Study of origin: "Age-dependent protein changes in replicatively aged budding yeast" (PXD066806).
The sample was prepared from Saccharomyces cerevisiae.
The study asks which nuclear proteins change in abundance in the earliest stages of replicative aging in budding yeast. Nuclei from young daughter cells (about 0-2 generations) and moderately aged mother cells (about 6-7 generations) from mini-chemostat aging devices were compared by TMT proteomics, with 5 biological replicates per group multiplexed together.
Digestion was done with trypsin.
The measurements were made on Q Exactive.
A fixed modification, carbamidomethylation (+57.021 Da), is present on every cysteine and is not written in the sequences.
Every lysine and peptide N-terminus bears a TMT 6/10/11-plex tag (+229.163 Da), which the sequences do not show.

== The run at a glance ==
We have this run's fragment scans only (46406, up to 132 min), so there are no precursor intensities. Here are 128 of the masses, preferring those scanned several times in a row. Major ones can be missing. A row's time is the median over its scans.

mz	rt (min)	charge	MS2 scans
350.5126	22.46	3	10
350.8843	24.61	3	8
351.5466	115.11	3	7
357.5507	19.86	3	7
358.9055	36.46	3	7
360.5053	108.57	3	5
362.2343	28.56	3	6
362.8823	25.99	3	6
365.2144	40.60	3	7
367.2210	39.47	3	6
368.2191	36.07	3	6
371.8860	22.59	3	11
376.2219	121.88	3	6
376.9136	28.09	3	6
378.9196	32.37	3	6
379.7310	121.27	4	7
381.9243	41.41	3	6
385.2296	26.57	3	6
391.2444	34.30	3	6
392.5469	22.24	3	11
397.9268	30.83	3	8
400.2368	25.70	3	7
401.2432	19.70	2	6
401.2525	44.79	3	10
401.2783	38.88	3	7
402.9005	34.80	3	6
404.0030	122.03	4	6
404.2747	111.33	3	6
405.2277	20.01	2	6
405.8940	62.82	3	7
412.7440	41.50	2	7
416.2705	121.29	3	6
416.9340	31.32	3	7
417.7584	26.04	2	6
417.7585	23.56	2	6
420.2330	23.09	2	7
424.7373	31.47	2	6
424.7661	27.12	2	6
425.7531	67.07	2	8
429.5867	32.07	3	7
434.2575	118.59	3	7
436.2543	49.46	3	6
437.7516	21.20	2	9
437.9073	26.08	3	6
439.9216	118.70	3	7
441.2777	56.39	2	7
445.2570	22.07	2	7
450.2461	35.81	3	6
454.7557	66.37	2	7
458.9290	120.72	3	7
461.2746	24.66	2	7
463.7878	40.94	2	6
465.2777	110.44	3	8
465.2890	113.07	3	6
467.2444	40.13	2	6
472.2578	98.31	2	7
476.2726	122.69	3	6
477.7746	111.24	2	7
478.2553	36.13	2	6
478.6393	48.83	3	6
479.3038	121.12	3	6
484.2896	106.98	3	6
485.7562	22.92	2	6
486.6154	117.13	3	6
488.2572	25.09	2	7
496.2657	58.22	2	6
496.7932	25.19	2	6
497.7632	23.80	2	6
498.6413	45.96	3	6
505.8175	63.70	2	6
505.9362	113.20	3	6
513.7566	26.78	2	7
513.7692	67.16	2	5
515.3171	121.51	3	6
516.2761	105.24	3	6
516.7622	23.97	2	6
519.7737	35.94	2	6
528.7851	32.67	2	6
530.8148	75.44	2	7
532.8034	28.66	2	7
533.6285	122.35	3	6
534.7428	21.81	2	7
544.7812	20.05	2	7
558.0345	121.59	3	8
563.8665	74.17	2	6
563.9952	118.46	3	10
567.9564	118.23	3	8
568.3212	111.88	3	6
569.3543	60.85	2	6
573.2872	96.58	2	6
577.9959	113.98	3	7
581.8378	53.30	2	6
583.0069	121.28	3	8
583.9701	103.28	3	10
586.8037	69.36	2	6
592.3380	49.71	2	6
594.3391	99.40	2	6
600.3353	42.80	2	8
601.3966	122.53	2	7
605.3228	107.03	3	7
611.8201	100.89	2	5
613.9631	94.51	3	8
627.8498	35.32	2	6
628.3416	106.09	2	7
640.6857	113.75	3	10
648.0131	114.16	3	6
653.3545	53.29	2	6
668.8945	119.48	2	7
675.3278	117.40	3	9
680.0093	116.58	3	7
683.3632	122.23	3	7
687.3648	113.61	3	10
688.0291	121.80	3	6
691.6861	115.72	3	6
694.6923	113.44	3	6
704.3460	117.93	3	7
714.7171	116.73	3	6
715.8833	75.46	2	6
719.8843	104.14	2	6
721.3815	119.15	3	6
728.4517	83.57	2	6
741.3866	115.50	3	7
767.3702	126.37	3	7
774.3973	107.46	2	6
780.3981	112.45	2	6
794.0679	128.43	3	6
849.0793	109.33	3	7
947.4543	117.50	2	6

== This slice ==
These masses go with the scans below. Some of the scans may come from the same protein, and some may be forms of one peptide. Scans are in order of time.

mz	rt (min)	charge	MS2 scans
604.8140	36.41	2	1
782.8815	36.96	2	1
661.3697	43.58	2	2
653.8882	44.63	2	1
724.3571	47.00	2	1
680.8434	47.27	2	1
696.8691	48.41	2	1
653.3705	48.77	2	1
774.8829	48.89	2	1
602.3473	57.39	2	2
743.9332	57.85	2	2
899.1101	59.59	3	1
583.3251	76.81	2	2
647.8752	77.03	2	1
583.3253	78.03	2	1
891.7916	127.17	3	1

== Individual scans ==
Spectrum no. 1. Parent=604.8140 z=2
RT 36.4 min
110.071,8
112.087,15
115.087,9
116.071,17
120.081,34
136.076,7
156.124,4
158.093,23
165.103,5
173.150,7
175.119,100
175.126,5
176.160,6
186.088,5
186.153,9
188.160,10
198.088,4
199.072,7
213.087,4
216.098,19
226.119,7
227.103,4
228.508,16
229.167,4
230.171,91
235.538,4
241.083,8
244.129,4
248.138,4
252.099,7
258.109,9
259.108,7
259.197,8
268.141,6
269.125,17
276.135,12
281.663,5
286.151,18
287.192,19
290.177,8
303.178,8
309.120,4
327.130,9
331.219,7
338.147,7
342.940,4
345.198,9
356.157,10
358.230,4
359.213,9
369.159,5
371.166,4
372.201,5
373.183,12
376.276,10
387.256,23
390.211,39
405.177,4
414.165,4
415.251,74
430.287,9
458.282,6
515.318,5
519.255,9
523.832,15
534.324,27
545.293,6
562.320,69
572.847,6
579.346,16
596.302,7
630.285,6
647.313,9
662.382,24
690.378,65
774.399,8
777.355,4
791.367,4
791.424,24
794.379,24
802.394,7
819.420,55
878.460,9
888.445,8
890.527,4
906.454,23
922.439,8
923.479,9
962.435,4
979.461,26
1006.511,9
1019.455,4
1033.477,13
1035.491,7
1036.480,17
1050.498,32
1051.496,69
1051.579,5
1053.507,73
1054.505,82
First choice: GQFQESQR, probability 0.99
Fragment assignments:
175.119 → y1
303.178 → y2
390.211 → y3
519.255 → y4
647.313 → y5
794.379 → y6
922.439 → y7
287.192 → b1
415.251 → b2
562.320 → b3
690.378 → b4
819.420 → b5
906.454 → b6
158.093 → y1-NH3
286.151 → y2-NH3
372.201 → y3-H2O
373.183 → y3-NH3
630.285 → y5-NH3
777.355 → y6-NH3
545.293 → b3-NH3
802.394 → b5-NH3
888.445 → b6-H2O
259.197 → a1
387.256 → a2
534.324 → a3
662.382 → a4
791.424 → a5
878.460 → a6
596.302 → prec-NH3^2+
198.088 → SQ-H2O internal
216.098 → SQ internal
248.138 → QF-CO internal
258.109 → QE internal
276.135 → QF internal
405.177 → FQE internal
112.087 → imm R-NH3
120.081 → imm F
230.171 → tag ion

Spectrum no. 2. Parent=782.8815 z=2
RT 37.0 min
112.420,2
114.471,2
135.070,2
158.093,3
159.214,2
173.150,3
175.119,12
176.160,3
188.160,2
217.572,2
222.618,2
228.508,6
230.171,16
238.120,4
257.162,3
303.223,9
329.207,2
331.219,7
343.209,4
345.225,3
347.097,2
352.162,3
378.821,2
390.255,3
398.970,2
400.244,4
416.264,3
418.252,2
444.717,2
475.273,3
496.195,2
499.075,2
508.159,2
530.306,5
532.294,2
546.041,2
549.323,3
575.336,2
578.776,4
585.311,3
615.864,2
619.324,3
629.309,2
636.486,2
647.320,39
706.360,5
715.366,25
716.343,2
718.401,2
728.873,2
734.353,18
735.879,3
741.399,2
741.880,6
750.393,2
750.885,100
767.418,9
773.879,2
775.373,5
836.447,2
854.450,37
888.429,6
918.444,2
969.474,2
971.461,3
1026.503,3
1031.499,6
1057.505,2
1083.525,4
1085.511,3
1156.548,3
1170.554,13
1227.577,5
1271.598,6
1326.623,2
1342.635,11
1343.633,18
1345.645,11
First choice: TSGGDSP(+15.99)GMNAAVR, probability 0.80; else TSGGDSPGM(+15.99)NAAVR, probability 0.20
Fragment assignments (top candidate):
175.119 → y1
345.225 → y3
416.264 → y4
530.306 → y5
918.444 → y9
331.219 → b1
418.252 → b2
475.273 → b3
532.294 → b4
647.320 → b5
734.353 → b6
158.093 → y1-NH3
257.162 → y2-NH3
400.244 → b2-H2O
629.309 → b5-H2O
716.343 → b6-H2O
303.223 → a1
390.255 → a2
619.324 → a5
706.360 → a6
773.879 → prec-H2O^2+
230.171 → tag ion

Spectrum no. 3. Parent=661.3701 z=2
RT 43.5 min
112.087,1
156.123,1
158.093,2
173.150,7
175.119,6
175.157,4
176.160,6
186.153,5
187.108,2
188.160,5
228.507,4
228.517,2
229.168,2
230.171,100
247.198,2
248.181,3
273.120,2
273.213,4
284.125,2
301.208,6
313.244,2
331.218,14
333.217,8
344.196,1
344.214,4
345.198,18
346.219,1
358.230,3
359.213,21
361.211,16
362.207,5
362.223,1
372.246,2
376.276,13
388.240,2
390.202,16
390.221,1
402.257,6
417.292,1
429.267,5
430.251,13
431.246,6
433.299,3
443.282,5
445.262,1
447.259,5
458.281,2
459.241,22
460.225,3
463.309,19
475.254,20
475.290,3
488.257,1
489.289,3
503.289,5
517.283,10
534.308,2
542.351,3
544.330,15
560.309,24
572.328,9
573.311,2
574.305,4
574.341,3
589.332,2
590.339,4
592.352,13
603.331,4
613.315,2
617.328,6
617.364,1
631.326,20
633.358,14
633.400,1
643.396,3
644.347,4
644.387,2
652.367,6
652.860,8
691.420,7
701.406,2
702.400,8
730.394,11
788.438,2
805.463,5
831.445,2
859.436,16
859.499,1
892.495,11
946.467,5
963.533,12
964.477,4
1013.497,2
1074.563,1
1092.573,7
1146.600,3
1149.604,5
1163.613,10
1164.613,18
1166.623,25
First choice: EASNVESK, probability 0.99
Fragment assignments:
376.276 → y1
463.309 → y2
592.352 → y3
691.420 → y4
805.463 → y5
892.495 → y6
963.533 → y7
359.213 → b1
430.251 → b2
517.283 → b3
631.326 → b4
730.394 → b5
859.436 → b6
946.467 → b7
574.341 → y3-H2O
788.438 → y5-NH3
613.315 → b4-H2O
331.218 → a1
402.257 → a2
489.289 → a3
603.331 → a4
702.400 → a5
831.445 → a6
652.367 → prec-H2O^2+
652.860 → prec-NH3^2+
273.120 → ASN internal
230.171 → tag ion

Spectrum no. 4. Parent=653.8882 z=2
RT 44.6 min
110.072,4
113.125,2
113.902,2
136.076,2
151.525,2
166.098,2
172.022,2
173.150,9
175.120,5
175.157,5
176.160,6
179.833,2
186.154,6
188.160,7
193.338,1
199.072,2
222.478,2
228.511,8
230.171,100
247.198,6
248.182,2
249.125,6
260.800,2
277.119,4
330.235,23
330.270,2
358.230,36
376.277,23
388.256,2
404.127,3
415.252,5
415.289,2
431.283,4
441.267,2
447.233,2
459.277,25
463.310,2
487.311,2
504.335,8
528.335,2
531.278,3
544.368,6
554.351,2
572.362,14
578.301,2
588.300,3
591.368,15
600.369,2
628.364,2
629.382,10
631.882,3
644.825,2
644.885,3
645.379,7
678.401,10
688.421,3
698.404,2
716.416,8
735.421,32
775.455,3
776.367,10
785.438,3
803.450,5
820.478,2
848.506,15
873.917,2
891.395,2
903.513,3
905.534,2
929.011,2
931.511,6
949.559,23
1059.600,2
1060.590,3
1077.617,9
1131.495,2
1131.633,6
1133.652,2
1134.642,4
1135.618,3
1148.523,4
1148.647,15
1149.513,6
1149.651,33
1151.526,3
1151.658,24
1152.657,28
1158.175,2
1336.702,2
First choice: QTLGSSQK, probability 0.99
Fragment assignments:
376.277 → y1
504.335 → y2
591.368 → y3
678.401 → y4
735.421 → y5
848.506 → y6
949.559 → y7
358.230 → b1
459.277 → b2
572.362 → b3
629.382 → b4
716.416 → b5
803.450 → b6
931.511 → b7
487.311 → y2-NH3
441.267 → b2-H2O
554.351 → b3-H2O
698.404 → b5-H2O
785.438 → b6-H2O
330.235 → a1
431.283 → a2
544.368 → a3
688.421 → a5
775.455 → a6
903.513 → a7
644.885 → prec-H2O^2+
645.379 → prec-NH3^2+
230.171 → tag ion

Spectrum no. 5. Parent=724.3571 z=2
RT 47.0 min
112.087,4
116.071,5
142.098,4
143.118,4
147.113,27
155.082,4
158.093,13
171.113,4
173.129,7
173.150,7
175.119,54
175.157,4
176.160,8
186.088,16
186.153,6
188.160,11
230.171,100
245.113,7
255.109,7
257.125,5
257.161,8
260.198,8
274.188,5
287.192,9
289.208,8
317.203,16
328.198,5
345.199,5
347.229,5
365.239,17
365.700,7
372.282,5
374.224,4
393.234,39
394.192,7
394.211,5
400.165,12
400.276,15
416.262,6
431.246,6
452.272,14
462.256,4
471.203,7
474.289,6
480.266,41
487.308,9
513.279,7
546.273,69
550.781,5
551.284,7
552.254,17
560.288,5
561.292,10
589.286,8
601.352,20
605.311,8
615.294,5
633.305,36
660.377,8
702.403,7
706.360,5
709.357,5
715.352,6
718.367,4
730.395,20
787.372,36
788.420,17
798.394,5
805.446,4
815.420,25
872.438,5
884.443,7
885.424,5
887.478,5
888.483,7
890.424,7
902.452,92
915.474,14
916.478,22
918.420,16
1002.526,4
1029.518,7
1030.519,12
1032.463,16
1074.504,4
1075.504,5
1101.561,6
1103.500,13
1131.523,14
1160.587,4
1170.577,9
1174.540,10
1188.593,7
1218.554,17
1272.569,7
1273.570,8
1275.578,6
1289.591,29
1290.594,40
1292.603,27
First choice: SGGDSPGMNAAVR, probability 0.99
Fragment assignments:
175.119 → y1
274.188 → y2
416.262 → y4
718.367 → y7
815.420 → y8
902.452 → y9
1074.504 → y11
1131.523 → y12
317.203 → b1
374.224 → b2
431.246 → b3
546.273 → b4
633.305 → b5
787.372 → b7
918.420 → b8
1032.463 → b9
1103.500 → b10
1174.540 → b11
158.093 → y1-NH3
257.161 → y2-NH3
328.198 → y3-NH3
513.279 → y5-NH3
798.394 → y8-NH3
884.443 → y9-H2O
885.424 → y9-NH3
615.294 → b5-H2O
289.208 → a1
605.311 → a5
890.424 → a8
1075.504 → a10
715.352 → prec-H2O^2+
257.125 → NAA internal
400.165 → PGMN internal
471.203 → PGMNA internal
112.087 → imm R-NH3
230.171 → tag ion

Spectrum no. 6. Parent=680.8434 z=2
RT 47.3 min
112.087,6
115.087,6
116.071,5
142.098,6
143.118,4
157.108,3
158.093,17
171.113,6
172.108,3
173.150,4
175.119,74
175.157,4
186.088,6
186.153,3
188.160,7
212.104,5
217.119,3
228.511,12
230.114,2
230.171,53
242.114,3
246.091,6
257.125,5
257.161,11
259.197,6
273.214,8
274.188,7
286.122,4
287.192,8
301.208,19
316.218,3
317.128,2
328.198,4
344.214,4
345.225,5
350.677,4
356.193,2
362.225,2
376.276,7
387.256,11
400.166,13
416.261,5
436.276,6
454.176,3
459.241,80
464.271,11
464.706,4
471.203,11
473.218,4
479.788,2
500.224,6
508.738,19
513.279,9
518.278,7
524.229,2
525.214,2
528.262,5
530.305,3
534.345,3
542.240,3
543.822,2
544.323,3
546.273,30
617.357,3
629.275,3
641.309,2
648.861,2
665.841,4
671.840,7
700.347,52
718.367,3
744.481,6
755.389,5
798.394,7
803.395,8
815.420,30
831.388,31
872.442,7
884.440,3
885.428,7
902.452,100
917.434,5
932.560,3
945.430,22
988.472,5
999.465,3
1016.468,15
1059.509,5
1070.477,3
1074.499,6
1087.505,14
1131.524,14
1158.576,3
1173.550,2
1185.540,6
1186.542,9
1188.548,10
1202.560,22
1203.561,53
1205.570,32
Compared with scan 5, this peptide measures about 87.03 Da lighter. Recurring here: scan 5's y1, y2, y4, y7, y8, y9 and y11. Shifted by that mass: scan 5's b2 to 287.192 (b1 here), b3 to 344.214 (b2 here), b4 to 459.241 (b3 here), b5 to 546.273 (b4 here), b7 to 700.347 (b6 here).
First choice: GGDSPGMNAAVR, probability 0.99
Fragment assignments:
175.119 → y1
274.188 → y2
345.225 → y3
416.261 → y4
530.305 → y5
718.367 → y7
815.420 → y8
902.452 → y9
1074.499 → y11
287.192 → b1
344.214 → b2
459.241 → b3
546.273 → b4
700.347 → b6
831.388 → b7
945.430 → b8
1016.468 → b9
1087.505 → b10
157.108 → y1-H2O
158.093 → y1-NH3
257.161 → y2-NH3
328.198 → y3-NH3
513.279 → y5-NH3
798.394 → y8-NH3
884.440 → y9-H2O
885.428 → y9-NH3
999.465 → y10-H2O
528.262 → b4-H2O
1070.477 → b10-NH3
259.197 → a1
316.218 → a2
518.278 → a4
803.395 → a7
917.434 → a8
988.472 → a9
1059.509 → a10
671.840 → prec-H2O^2+
143.118 → AV-CO internal
171.113 → AV internal
186.088 → NA internal
242.114 → SPG internal
246.091 → MN internal
257.125 → NAA internal
286.122 → PGM internal
317.128 → MNA internal
356.193 → NAAV internal
400.166 → PGMN internal
471.203 → PGMNA internal
542.240 → PGMNAA internal
112.087 → imm R-NH3
230.171 → tag ion

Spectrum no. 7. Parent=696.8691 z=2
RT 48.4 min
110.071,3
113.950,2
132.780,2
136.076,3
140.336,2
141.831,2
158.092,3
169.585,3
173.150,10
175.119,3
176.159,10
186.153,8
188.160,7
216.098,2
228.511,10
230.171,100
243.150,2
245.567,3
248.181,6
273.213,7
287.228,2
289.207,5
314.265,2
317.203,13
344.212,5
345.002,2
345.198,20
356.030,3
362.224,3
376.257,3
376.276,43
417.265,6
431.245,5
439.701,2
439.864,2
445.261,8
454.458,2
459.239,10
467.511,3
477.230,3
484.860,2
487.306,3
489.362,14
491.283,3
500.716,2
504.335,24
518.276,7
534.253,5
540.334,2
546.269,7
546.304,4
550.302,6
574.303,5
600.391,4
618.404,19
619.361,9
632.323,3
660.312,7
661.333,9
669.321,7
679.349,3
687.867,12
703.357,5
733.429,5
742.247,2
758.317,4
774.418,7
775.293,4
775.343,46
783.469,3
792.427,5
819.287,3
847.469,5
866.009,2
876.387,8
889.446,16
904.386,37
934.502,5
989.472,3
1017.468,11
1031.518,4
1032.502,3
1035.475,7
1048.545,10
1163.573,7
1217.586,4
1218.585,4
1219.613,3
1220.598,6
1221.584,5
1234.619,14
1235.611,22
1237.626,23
First choice: DNSNDEIK, probability 0.99
Fragment assignments:
376.276 → y1
489.362 → y2
618.404 → y3
733.429 → y4
847.469 → y5
934.502 → y6
1048.545 → y7
345.198 → b1
459.239 → b2
546.269 → b3
660.312 → b4
775.343 → b5
904.386 → b6
1017.468 → b7
600.391 → y3-H2O
1031.518 → y7-NH3
758.317 → b5-NH3
317.203 → a1
431.245 → a2
518.276 → a3
632.323 → a4
876.387 → a6
989.472 → a7
687.867 → prec-H2O^2+
230.171 → tag ion

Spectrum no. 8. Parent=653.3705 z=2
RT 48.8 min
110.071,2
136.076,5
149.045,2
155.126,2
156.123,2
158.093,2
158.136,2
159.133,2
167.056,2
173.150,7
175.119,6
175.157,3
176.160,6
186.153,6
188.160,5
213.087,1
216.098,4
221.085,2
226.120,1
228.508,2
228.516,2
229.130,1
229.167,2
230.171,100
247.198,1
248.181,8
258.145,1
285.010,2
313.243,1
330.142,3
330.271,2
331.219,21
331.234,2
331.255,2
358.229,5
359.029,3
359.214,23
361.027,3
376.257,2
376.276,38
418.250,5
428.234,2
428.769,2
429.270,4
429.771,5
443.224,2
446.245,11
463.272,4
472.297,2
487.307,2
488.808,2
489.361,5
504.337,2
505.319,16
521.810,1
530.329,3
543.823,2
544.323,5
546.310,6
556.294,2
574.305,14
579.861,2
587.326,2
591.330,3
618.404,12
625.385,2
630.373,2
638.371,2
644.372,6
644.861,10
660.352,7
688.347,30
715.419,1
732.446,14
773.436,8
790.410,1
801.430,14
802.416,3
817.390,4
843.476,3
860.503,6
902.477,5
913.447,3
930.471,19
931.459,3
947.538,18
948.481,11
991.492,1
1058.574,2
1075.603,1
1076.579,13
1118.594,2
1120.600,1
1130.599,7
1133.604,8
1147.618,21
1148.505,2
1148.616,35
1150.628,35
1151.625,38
First choice: ESQNLEK, probability 0.95
Fragment assignments:
376.276 → y1
505.319 → y2
618.404 → y3
732.446 → y4
860.503 → y5
947.538 → y6
359.214 → b1
446.245 → b2
574.305 → b3
688.347 → b4
801.430 → b5
930.471 → b6
487.307 → y2-H2O
715.419 → y4-NH3
843.476 → y5-NH3
428.234 → b2-H2O
556.294 → b3-H2O
913.447 → b6-NH3
331.219 → a1
418.250 → a2
546.310 → a3
660.352 → a4
773.436 → a5
902.477 → a6
644.372 → prec-H2O^2+
644.861 → prec-NH3^2+
330.142 → SQN internal
443.224 → SQNL internal
230.171 → tag ion

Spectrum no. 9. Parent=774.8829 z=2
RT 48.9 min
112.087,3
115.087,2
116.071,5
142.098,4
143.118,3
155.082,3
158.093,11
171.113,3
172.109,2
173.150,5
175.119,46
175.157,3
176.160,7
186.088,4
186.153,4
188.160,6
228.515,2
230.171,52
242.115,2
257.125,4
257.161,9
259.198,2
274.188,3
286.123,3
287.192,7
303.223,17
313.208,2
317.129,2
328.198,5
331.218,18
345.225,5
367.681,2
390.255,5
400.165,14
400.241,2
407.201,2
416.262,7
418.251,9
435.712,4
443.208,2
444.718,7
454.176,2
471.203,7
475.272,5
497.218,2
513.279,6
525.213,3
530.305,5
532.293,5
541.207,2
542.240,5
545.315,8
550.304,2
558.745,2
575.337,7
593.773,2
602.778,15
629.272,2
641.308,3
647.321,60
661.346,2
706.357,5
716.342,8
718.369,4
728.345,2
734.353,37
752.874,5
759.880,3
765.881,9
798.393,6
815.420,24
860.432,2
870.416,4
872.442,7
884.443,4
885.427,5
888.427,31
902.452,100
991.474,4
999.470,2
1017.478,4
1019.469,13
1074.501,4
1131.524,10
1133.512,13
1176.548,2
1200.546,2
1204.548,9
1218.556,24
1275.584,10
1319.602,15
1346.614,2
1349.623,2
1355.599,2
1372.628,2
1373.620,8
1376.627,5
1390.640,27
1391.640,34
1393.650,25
Relative to scan 5, this peptide measures about 101.05 Da heavier. The peaks in common include scan 5's y1, y2, y4, y7, y8, y9, y11 and y12. Shifted by that mass: that scan's b1 to 418.251 (b2 here), b2 to 475.272 (b3 here), b3 to 532.293 (b4 here), b4 to 647.321 (b5 here), b5 to 734.353 (b6 here).
First choice: TSGGDSPGMNAAVR, probability 0.99
Fragment assignments:
175.119 → y1
274.188 → y2
345.225 → y3
416.262 → y4
530.305 → y5
661.346 → y6
718.369 → y7
815.420 → y8
902.452 → y9
1017.478 → y10
1074.501 → y11
1131.524 → y12
1218.556 → y13
331.218 → b1
418.251 → b2
475.272 → b3
532.293 → b4
647.321 → b5
734.353 → b6
888.427 → b8
1019.469 → b9
1133.512 → b10
1204.548 → b11
1275.584 → b12
158.093 → y1-NH3
257.161 → y2-NH3
328.198 → y3-NH3
513.279 → y5-NH3
798.393 → y8-NH3
884.443 → y9-H2O
885.427 → y9-NH3
999.470 → y10-H2O
1200.546 → y13-H2O
400.241 → b2-H2O
716.342 → b6-H2O
870.416 → b8-H2O
303.223 → a1
390.255 → a2
706.357 → a6
860.432 → a8
991.474 → a9
1176.548 → a11
765.881 → prec-H2O^2+
143.118 → AV-CO internal
155.082 → PG internal
171.113 → AV internal
186.088 → NA internal
242.115 → SPG internal
257.125 → NAA internal
286.123 → PGM internal
317.129 → MNA internal
400.165 → PGMN internal
471.203 → PGMNA internal
542.240 → PGMNAA internal
112.087 → imm R-NH3
230.171 → tag ion

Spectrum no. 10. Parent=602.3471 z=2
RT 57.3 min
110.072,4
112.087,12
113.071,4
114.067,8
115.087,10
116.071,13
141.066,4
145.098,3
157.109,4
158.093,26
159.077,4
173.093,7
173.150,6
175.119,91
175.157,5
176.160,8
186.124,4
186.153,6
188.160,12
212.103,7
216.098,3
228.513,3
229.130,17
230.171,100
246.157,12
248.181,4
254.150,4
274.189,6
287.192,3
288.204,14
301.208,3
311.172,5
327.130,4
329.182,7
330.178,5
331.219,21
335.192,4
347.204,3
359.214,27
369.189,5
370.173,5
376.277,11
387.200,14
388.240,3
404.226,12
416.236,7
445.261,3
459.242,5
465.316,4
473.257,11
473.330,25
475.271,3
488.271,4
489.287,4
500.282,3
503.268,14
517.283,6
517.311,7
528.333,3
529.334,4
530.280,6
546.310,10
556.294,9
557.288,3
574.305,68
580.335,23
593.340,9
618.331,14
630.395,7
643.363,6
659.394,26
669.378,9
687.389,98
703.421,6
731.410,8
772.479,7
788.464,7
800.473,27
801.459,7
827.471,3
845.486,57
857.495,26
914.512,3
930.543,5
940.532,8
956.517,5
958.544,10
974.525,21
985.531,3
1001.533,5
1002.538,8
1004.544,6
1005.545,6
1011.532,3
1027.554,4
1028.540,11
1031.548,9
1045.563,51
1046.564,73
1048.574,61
First choice: EGGTLIGTAR, probability 0.99
Fragment assignments:
175.119 → y1
246.157 → y2
347.204 → y3
404.226 → y4
517.311 → y5
630.395 → y6
788.464 → y8
845.486 → y9
359.214 → b1
416.236 → b2
473.257 → b3
574.305 → b4
687.389 → b5
800.473 → b6
857.495 → b7
958.544 → b8
157.109 → y1-H2O
158.093 → y1-NH3
229.130 → y2-NH3
330.178 → y3-NH3
387.200 → y4-NH3
500.282 → y5-NH3
827.471 → y9-H2O
556.294 → b4-H2O
669.378 → b5-H2O
940.532 → b8-H2O
331.219 → a1
388.240 → a2
445.261 → a3
546.310 → a4
659.394 → a5
772.479 → a6
930.543 → a8
593.340 → prec-H2O^2+
141.066 → GT-H2O internal
145.098 → TA-CO internal
159.077 → GT internal
173.093 → TA internal
216.098 → GGT internal
329.182 → GGTL internal
112.087 → imm R-NH3
230.171 → tag ion

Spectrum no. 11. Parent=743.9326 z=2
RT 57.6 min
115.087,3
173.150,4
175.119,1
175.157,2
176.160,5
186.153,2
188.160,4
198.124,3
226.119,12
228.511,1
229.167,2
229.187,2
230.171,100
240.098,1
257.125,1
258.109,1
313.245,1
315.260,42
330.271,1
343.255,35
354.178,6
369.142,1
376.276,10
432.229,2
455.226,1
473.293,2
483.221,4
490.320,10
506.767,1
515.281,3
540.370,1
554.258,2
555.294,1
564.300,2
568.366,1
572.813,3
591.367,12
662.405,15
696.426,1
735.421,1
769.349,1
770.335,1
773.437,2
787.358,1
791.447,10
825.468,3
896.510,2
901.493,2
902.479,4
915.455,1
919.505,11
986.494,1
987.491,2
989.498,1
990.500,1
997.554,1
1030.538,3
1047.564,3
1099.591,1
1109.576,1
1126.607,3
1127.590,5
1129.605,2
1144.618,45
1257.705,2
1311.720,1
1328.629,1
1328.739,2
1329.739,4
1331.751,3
First choice: IPQQEATNK, probability 0.99
Fragment assignments:
376.276 → y1
490.320 → y2
591.367 → y3
662.405 → y4
791.447 → y5
919.505 → y6
1047.564 → y7
1144.618 → y8
572.813 → y8^2+
343.255 → b1
568.366 → b3
696.426 → b4
825.468 → b5
896.510 → b6
997.554 → b7
473.293 → y2-NH3
773.437 → y5-H2O
901.493 → y6-H2O
902.479 → y6-NH3
1030.538 → y7-NH3
515.281 → y7-H2O^2+
1126.607 → y8-H2O
1127.590 → y8-NH3
564.300 → y8-NH3^2+
315.260 → a1
540.370 → a3
735.421 → prec-NH3^2+
198.124 → PQ-CO internal
226.119 → PQ internal
240.098 → QE-H2O internal
257.125 → QQ internal
258.109 → QE internal
354.178 → PQQ internal
483.221 → PQQE internal
554.258 → PQQEA internal
230.171 → tag ion

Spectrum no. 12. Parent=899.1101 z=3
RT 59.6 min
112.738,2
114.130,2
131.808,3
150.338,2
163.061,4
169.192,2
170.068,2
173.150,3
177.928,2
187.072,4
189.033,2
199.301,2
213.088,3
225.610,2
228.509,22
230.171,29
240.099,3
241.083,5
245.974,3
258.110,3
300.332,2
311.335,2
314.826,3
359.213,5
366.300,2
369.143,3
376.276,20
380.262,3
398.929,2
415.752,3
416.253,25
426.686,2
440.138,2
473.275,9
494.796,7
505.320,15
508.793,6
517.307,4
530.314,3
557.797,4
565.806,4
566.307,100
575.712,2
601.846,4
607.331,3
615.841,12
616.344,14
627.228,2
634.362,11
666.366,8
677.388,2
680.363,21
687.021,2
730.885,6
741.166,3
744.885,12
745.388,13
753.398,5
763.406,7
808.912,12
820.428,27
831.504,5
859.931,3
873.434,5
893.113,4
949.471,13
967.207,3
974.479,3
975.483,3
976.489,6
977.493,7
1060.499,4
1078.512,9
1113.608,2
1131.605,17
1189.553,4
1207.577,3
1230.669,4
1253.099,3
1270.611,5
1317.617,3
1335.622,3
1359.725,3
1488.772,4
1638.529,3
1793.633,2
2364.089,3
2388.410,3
First choice: EKDNADVEEQEEGEEEK at M+1, probability 0.99
Fragment assignments:
376.276 → y1
505.320 → y2
634.362 → y3
763.406 → y4
820.428 → y5
949.471 → y6
1078.512 → y7
1335.622 → y9
359.213 → b1
831.504 → b3
416.253 → b3^2+
473.275 → b4^2+
508.793 → b5^2+
1131.605 → b6
566.307 → b6^2+
1230.669 → b7
615.841 → b7^2+
1359.725 → b8
680.363 → b8^2+
1488.772 → b9
744.885 → b9^2+
808.912 → b10^2+
873.434 → b11^2+
745.388 → y4-H2O
1060.499 → y7-H2O
1189.553 → y8-NH3
557.797 → b6-NH3^2+
607.331 → b7-NH3^2+
893.113 → prec-NH3^3+
187.072 → AD internal
240.099 → EQ-H2O internal
258.110 → EQ internal
230.171 → tag ion
616.344 → b7^2+ M+1

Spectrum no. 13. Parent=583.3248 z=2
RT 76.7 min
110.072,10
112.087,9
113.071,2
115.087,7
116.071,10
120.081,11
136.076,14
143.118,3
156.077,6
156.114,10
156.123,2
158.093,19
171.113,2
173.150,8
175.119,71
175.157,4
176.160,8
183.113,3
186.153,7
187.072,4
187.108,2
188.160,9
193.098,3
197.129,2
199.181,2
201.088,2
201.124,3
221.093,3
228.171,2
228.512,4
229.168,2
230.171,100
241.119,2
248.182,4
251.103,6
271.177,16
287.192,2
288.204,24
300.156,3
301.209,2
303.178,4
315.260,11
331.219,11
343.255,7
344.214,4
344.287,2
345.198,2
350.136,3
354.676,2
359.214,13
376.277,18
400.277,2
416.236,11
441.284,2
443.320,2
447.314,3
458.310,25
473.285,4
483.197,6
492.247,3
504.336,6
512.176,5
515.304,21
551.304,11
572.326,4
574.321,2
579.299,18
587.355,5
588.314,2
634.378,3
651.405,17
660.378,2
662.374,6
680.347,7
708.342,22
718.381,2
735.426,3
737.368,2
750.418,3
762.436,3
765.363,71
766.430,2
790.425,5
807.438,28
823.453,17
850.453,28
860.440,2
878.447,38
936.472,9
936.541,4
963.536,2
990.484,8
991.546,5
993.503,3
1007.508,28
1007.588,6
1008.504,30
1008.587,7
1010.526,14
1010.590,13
First choice: EGYEGLLR, probability 0.99
Fragment assignments:
175.119 → y1
288.204 → y2
458.310 → y4
587.355 → y5
750.418 → y6
807.438 → y7
359.214 → b1
416.236 → b2
579.299 → b3
708.342 → b4
765.363 → b5
878.447 → b6
158.093 → y1-NH3
271.177 → y2-NH3
441.284 → y4-NH3
860.440 → b6-H2O
331.219 → a1
551.304 → a3
680.347 → a4
737.368 → a5
850.453 → a6
574.321 → prec-H2O^2+
143.118 → GL-CO internal
171.113 → GL internal
187.072 → EG internal
193.098 → GY-CO internal
221.093 → GY internal
300.156 → EGL internal
350.136 → GYE internal
112.087 → imm R-NH3
136.076 → imm Y
230.171 → tag ion

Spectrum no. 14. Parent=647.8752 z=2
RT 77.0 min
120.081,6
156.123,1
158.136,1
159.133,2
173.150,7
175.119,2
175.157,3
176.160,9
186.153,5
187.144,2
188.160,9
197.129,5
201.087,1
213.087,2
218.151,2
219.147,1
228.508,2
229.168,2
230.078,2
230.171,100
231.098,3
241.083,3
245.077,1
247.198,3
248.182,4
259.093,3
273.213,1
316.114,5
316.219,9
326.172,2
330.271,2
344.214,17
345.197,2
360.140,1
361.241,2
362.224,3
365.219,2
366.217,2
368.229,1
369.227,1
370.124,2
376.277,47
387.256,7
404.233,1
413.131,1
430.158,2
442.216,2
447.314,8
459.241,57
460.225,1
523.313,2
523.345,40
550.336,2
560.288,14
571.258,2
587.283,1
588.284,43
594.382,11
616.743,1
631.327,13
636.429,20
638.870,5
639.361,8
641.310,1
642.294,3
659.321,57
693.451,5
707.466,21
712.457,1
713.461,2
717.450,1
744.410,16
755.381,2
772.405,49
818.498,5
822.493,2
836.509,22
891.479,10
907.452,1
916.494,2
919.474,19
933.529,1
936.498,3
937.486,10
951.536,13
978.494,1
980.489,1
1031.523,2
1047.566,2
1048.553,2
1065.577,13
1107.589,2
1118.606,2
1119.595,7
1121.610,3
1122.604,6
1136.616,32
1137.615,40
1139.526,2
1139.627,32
First choice: NDEALFK, probability 0.99
Fragment assignments:
376.277 → y1
523.345 → y2
636.429 → y3
707.466 → y4
836.509 → y5
951.536 → y6
344.214 → b1
459.241 → b2
588.284 → b3
659.321 → b4
772.405 → b5
919.474 → b6
818.498 → y5-H2O
933.529 → y6-H2O
442.216 → b2-NH3
571.258 → b3-NH3
641.310 → b4-H2O
642.294 → b4-NH3
755.381 → b5-NH3
316.219 → a1
560.288 → a3
631.327 → a4
744.410 → a5
891.479 → a6
638.870 → prec-H2O^2+
639.361 → prec-NH3^2+
201.087 → EA internal
245.077 → DE internal
316.114 → DEA internal
120.081 → imm F
230.171 → tag ion

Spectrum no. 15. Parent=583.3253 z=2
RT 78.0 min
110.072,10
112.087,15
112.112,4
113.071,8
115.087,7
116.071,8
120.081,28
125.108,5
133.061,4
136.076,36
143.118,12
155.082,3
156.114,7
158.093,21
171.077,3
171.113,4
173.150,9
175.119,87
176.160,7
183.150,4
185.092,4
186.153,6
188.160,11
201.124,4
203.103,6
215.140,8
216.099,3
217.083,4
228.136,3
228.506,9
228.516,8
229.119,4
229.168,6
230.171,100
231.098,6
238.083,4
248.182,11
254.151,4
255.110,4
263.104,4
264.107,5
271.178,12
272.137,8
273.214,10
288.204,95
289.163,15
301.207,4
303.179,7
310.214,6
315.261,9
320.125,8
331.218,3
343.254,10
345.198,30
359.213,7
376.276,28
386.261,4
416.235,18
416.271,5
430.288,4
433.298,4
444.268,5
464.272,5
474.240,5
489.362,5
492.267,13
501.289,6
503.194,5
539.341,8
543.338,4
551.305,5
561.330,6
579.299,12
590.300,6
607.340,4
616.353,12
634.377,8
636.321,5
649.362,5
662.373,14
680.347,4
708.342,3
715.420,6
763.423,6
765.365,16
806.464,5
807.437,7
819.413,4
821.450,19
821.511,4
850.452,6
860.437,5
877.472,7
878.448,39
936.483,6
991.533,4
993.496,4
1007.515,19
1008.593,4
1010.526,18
The same precursor as scan 13. The peaks in common include that scan's b2, b3, b4, b5, b6, y1, y2 and y7.
First choice: EGYEGLLR, probability 0.99
Fragment assignments:
175.119 → y1
288.204 → y2
807.437 → y7
359.213 → b1
416.235 → b2
579.299 → b3
708.342 → b4
765.365 → b5
878.448 → b6
991.533 → b7
158.093 → y1-NH3
271.178 → y2-NH3
860.437 → b6-H2O
331.218 → a1
551.305 → a3
680.347 → a4
850.452 → a6
112.087 → imm R-NH3
136.076 → imm Y
230.171 → tag ion

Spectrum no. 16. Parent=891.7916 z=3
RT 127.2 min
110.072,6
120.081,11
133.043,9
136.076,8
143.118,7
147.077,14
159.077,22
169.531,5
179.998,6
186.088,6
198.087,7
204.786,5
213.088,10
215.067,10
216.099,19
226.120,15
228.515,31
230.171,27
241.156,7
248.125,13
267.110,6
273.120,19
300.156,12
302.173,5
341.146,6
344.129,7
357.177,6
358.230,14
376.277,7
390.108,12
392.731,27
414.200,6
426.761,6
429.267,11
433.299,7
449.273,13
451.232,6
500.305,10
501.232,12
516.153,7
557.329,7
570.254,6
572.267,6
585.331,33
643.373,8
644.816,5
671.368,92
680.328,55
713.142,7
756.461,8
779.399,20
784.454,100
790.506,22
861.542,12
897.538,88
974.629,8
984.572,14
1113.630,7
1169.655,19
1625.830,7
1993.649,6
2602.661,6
First choice: QAAGNLISQGIDALVVCGGDGSLTGA, probability 0.90
Fragment assignments:
147.077 → y2
248.125 → y3
358.230 → b1
429.267 → b2
500.305 → b3
557.329 → b4
671.368 → b5
784.454 → b6
897.538 → b7
984.572 → b8
1169.655 → b10
643.373 → a5
756.461 → a6
273.120 → SQG internal
300.156 → IDA internal
302.173 → SLT internal
357.177 → GIDA internal
390.108 → CGGD internal
414.200 → QGID internal
133.043 → imm C(cam)
230.171 → tag ion

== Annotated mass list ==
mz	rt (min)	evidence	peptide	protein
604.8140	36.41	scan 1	GQFQESQR	YPP1
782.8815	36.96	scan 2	TSGGDSP(+15.99)GMNAAVR (site uncertain)	PFK1
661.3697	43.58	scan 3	EASNVESK	YPP1
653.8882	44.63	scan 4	QTLGSSQK	PFK1
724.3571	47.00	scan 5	SGGDSPGMNAAVR	PFK1
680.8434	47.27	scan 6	GGDSPGMNAAVR	PFK1
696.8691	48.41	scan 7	DNSNDEIK	YPP1
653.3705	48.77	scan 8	ESQNLEK	YPP1
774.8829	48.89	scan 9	TSGGDSPGMNAAVR	PFK1
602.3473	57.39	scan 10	EGGTLIGTAR	PFK1
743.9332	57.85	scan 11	IPQQEATNK	PFK1
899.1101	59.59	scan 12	EKDNADVEEQEEGEEEK at M+1	YPP1
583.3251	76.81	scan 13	EGYEGLLR	PFK1
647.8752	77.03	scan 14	NDEALFK	PFK1
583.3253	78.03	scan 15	EGYEGLLR	PFK1
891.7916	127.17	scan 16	QAAGNLISQGIDALVVCGGDGSLTGA	PFK1

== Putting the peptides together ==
- Scans 1, 3, 7, 8 and 12: 5 peptides of Cargo-transport protein YPP1 (YPP1, P46951). These scans cover residues 72-78, 112-119, 321-328, 472-488 and 657-664 of its 817 residues.
- Scans 2, 4, 5, 6, 9, 10, 11, 13, 14, 15 and 16: 9 peptides of ATP-dependent 6-phosphofructokinase subunit alpha (PFK1, P16861). These scans cover residues 18-24, 81-89, 197-204, 212-225, 243-250, 269-278 and 290-315 of its 987 residues.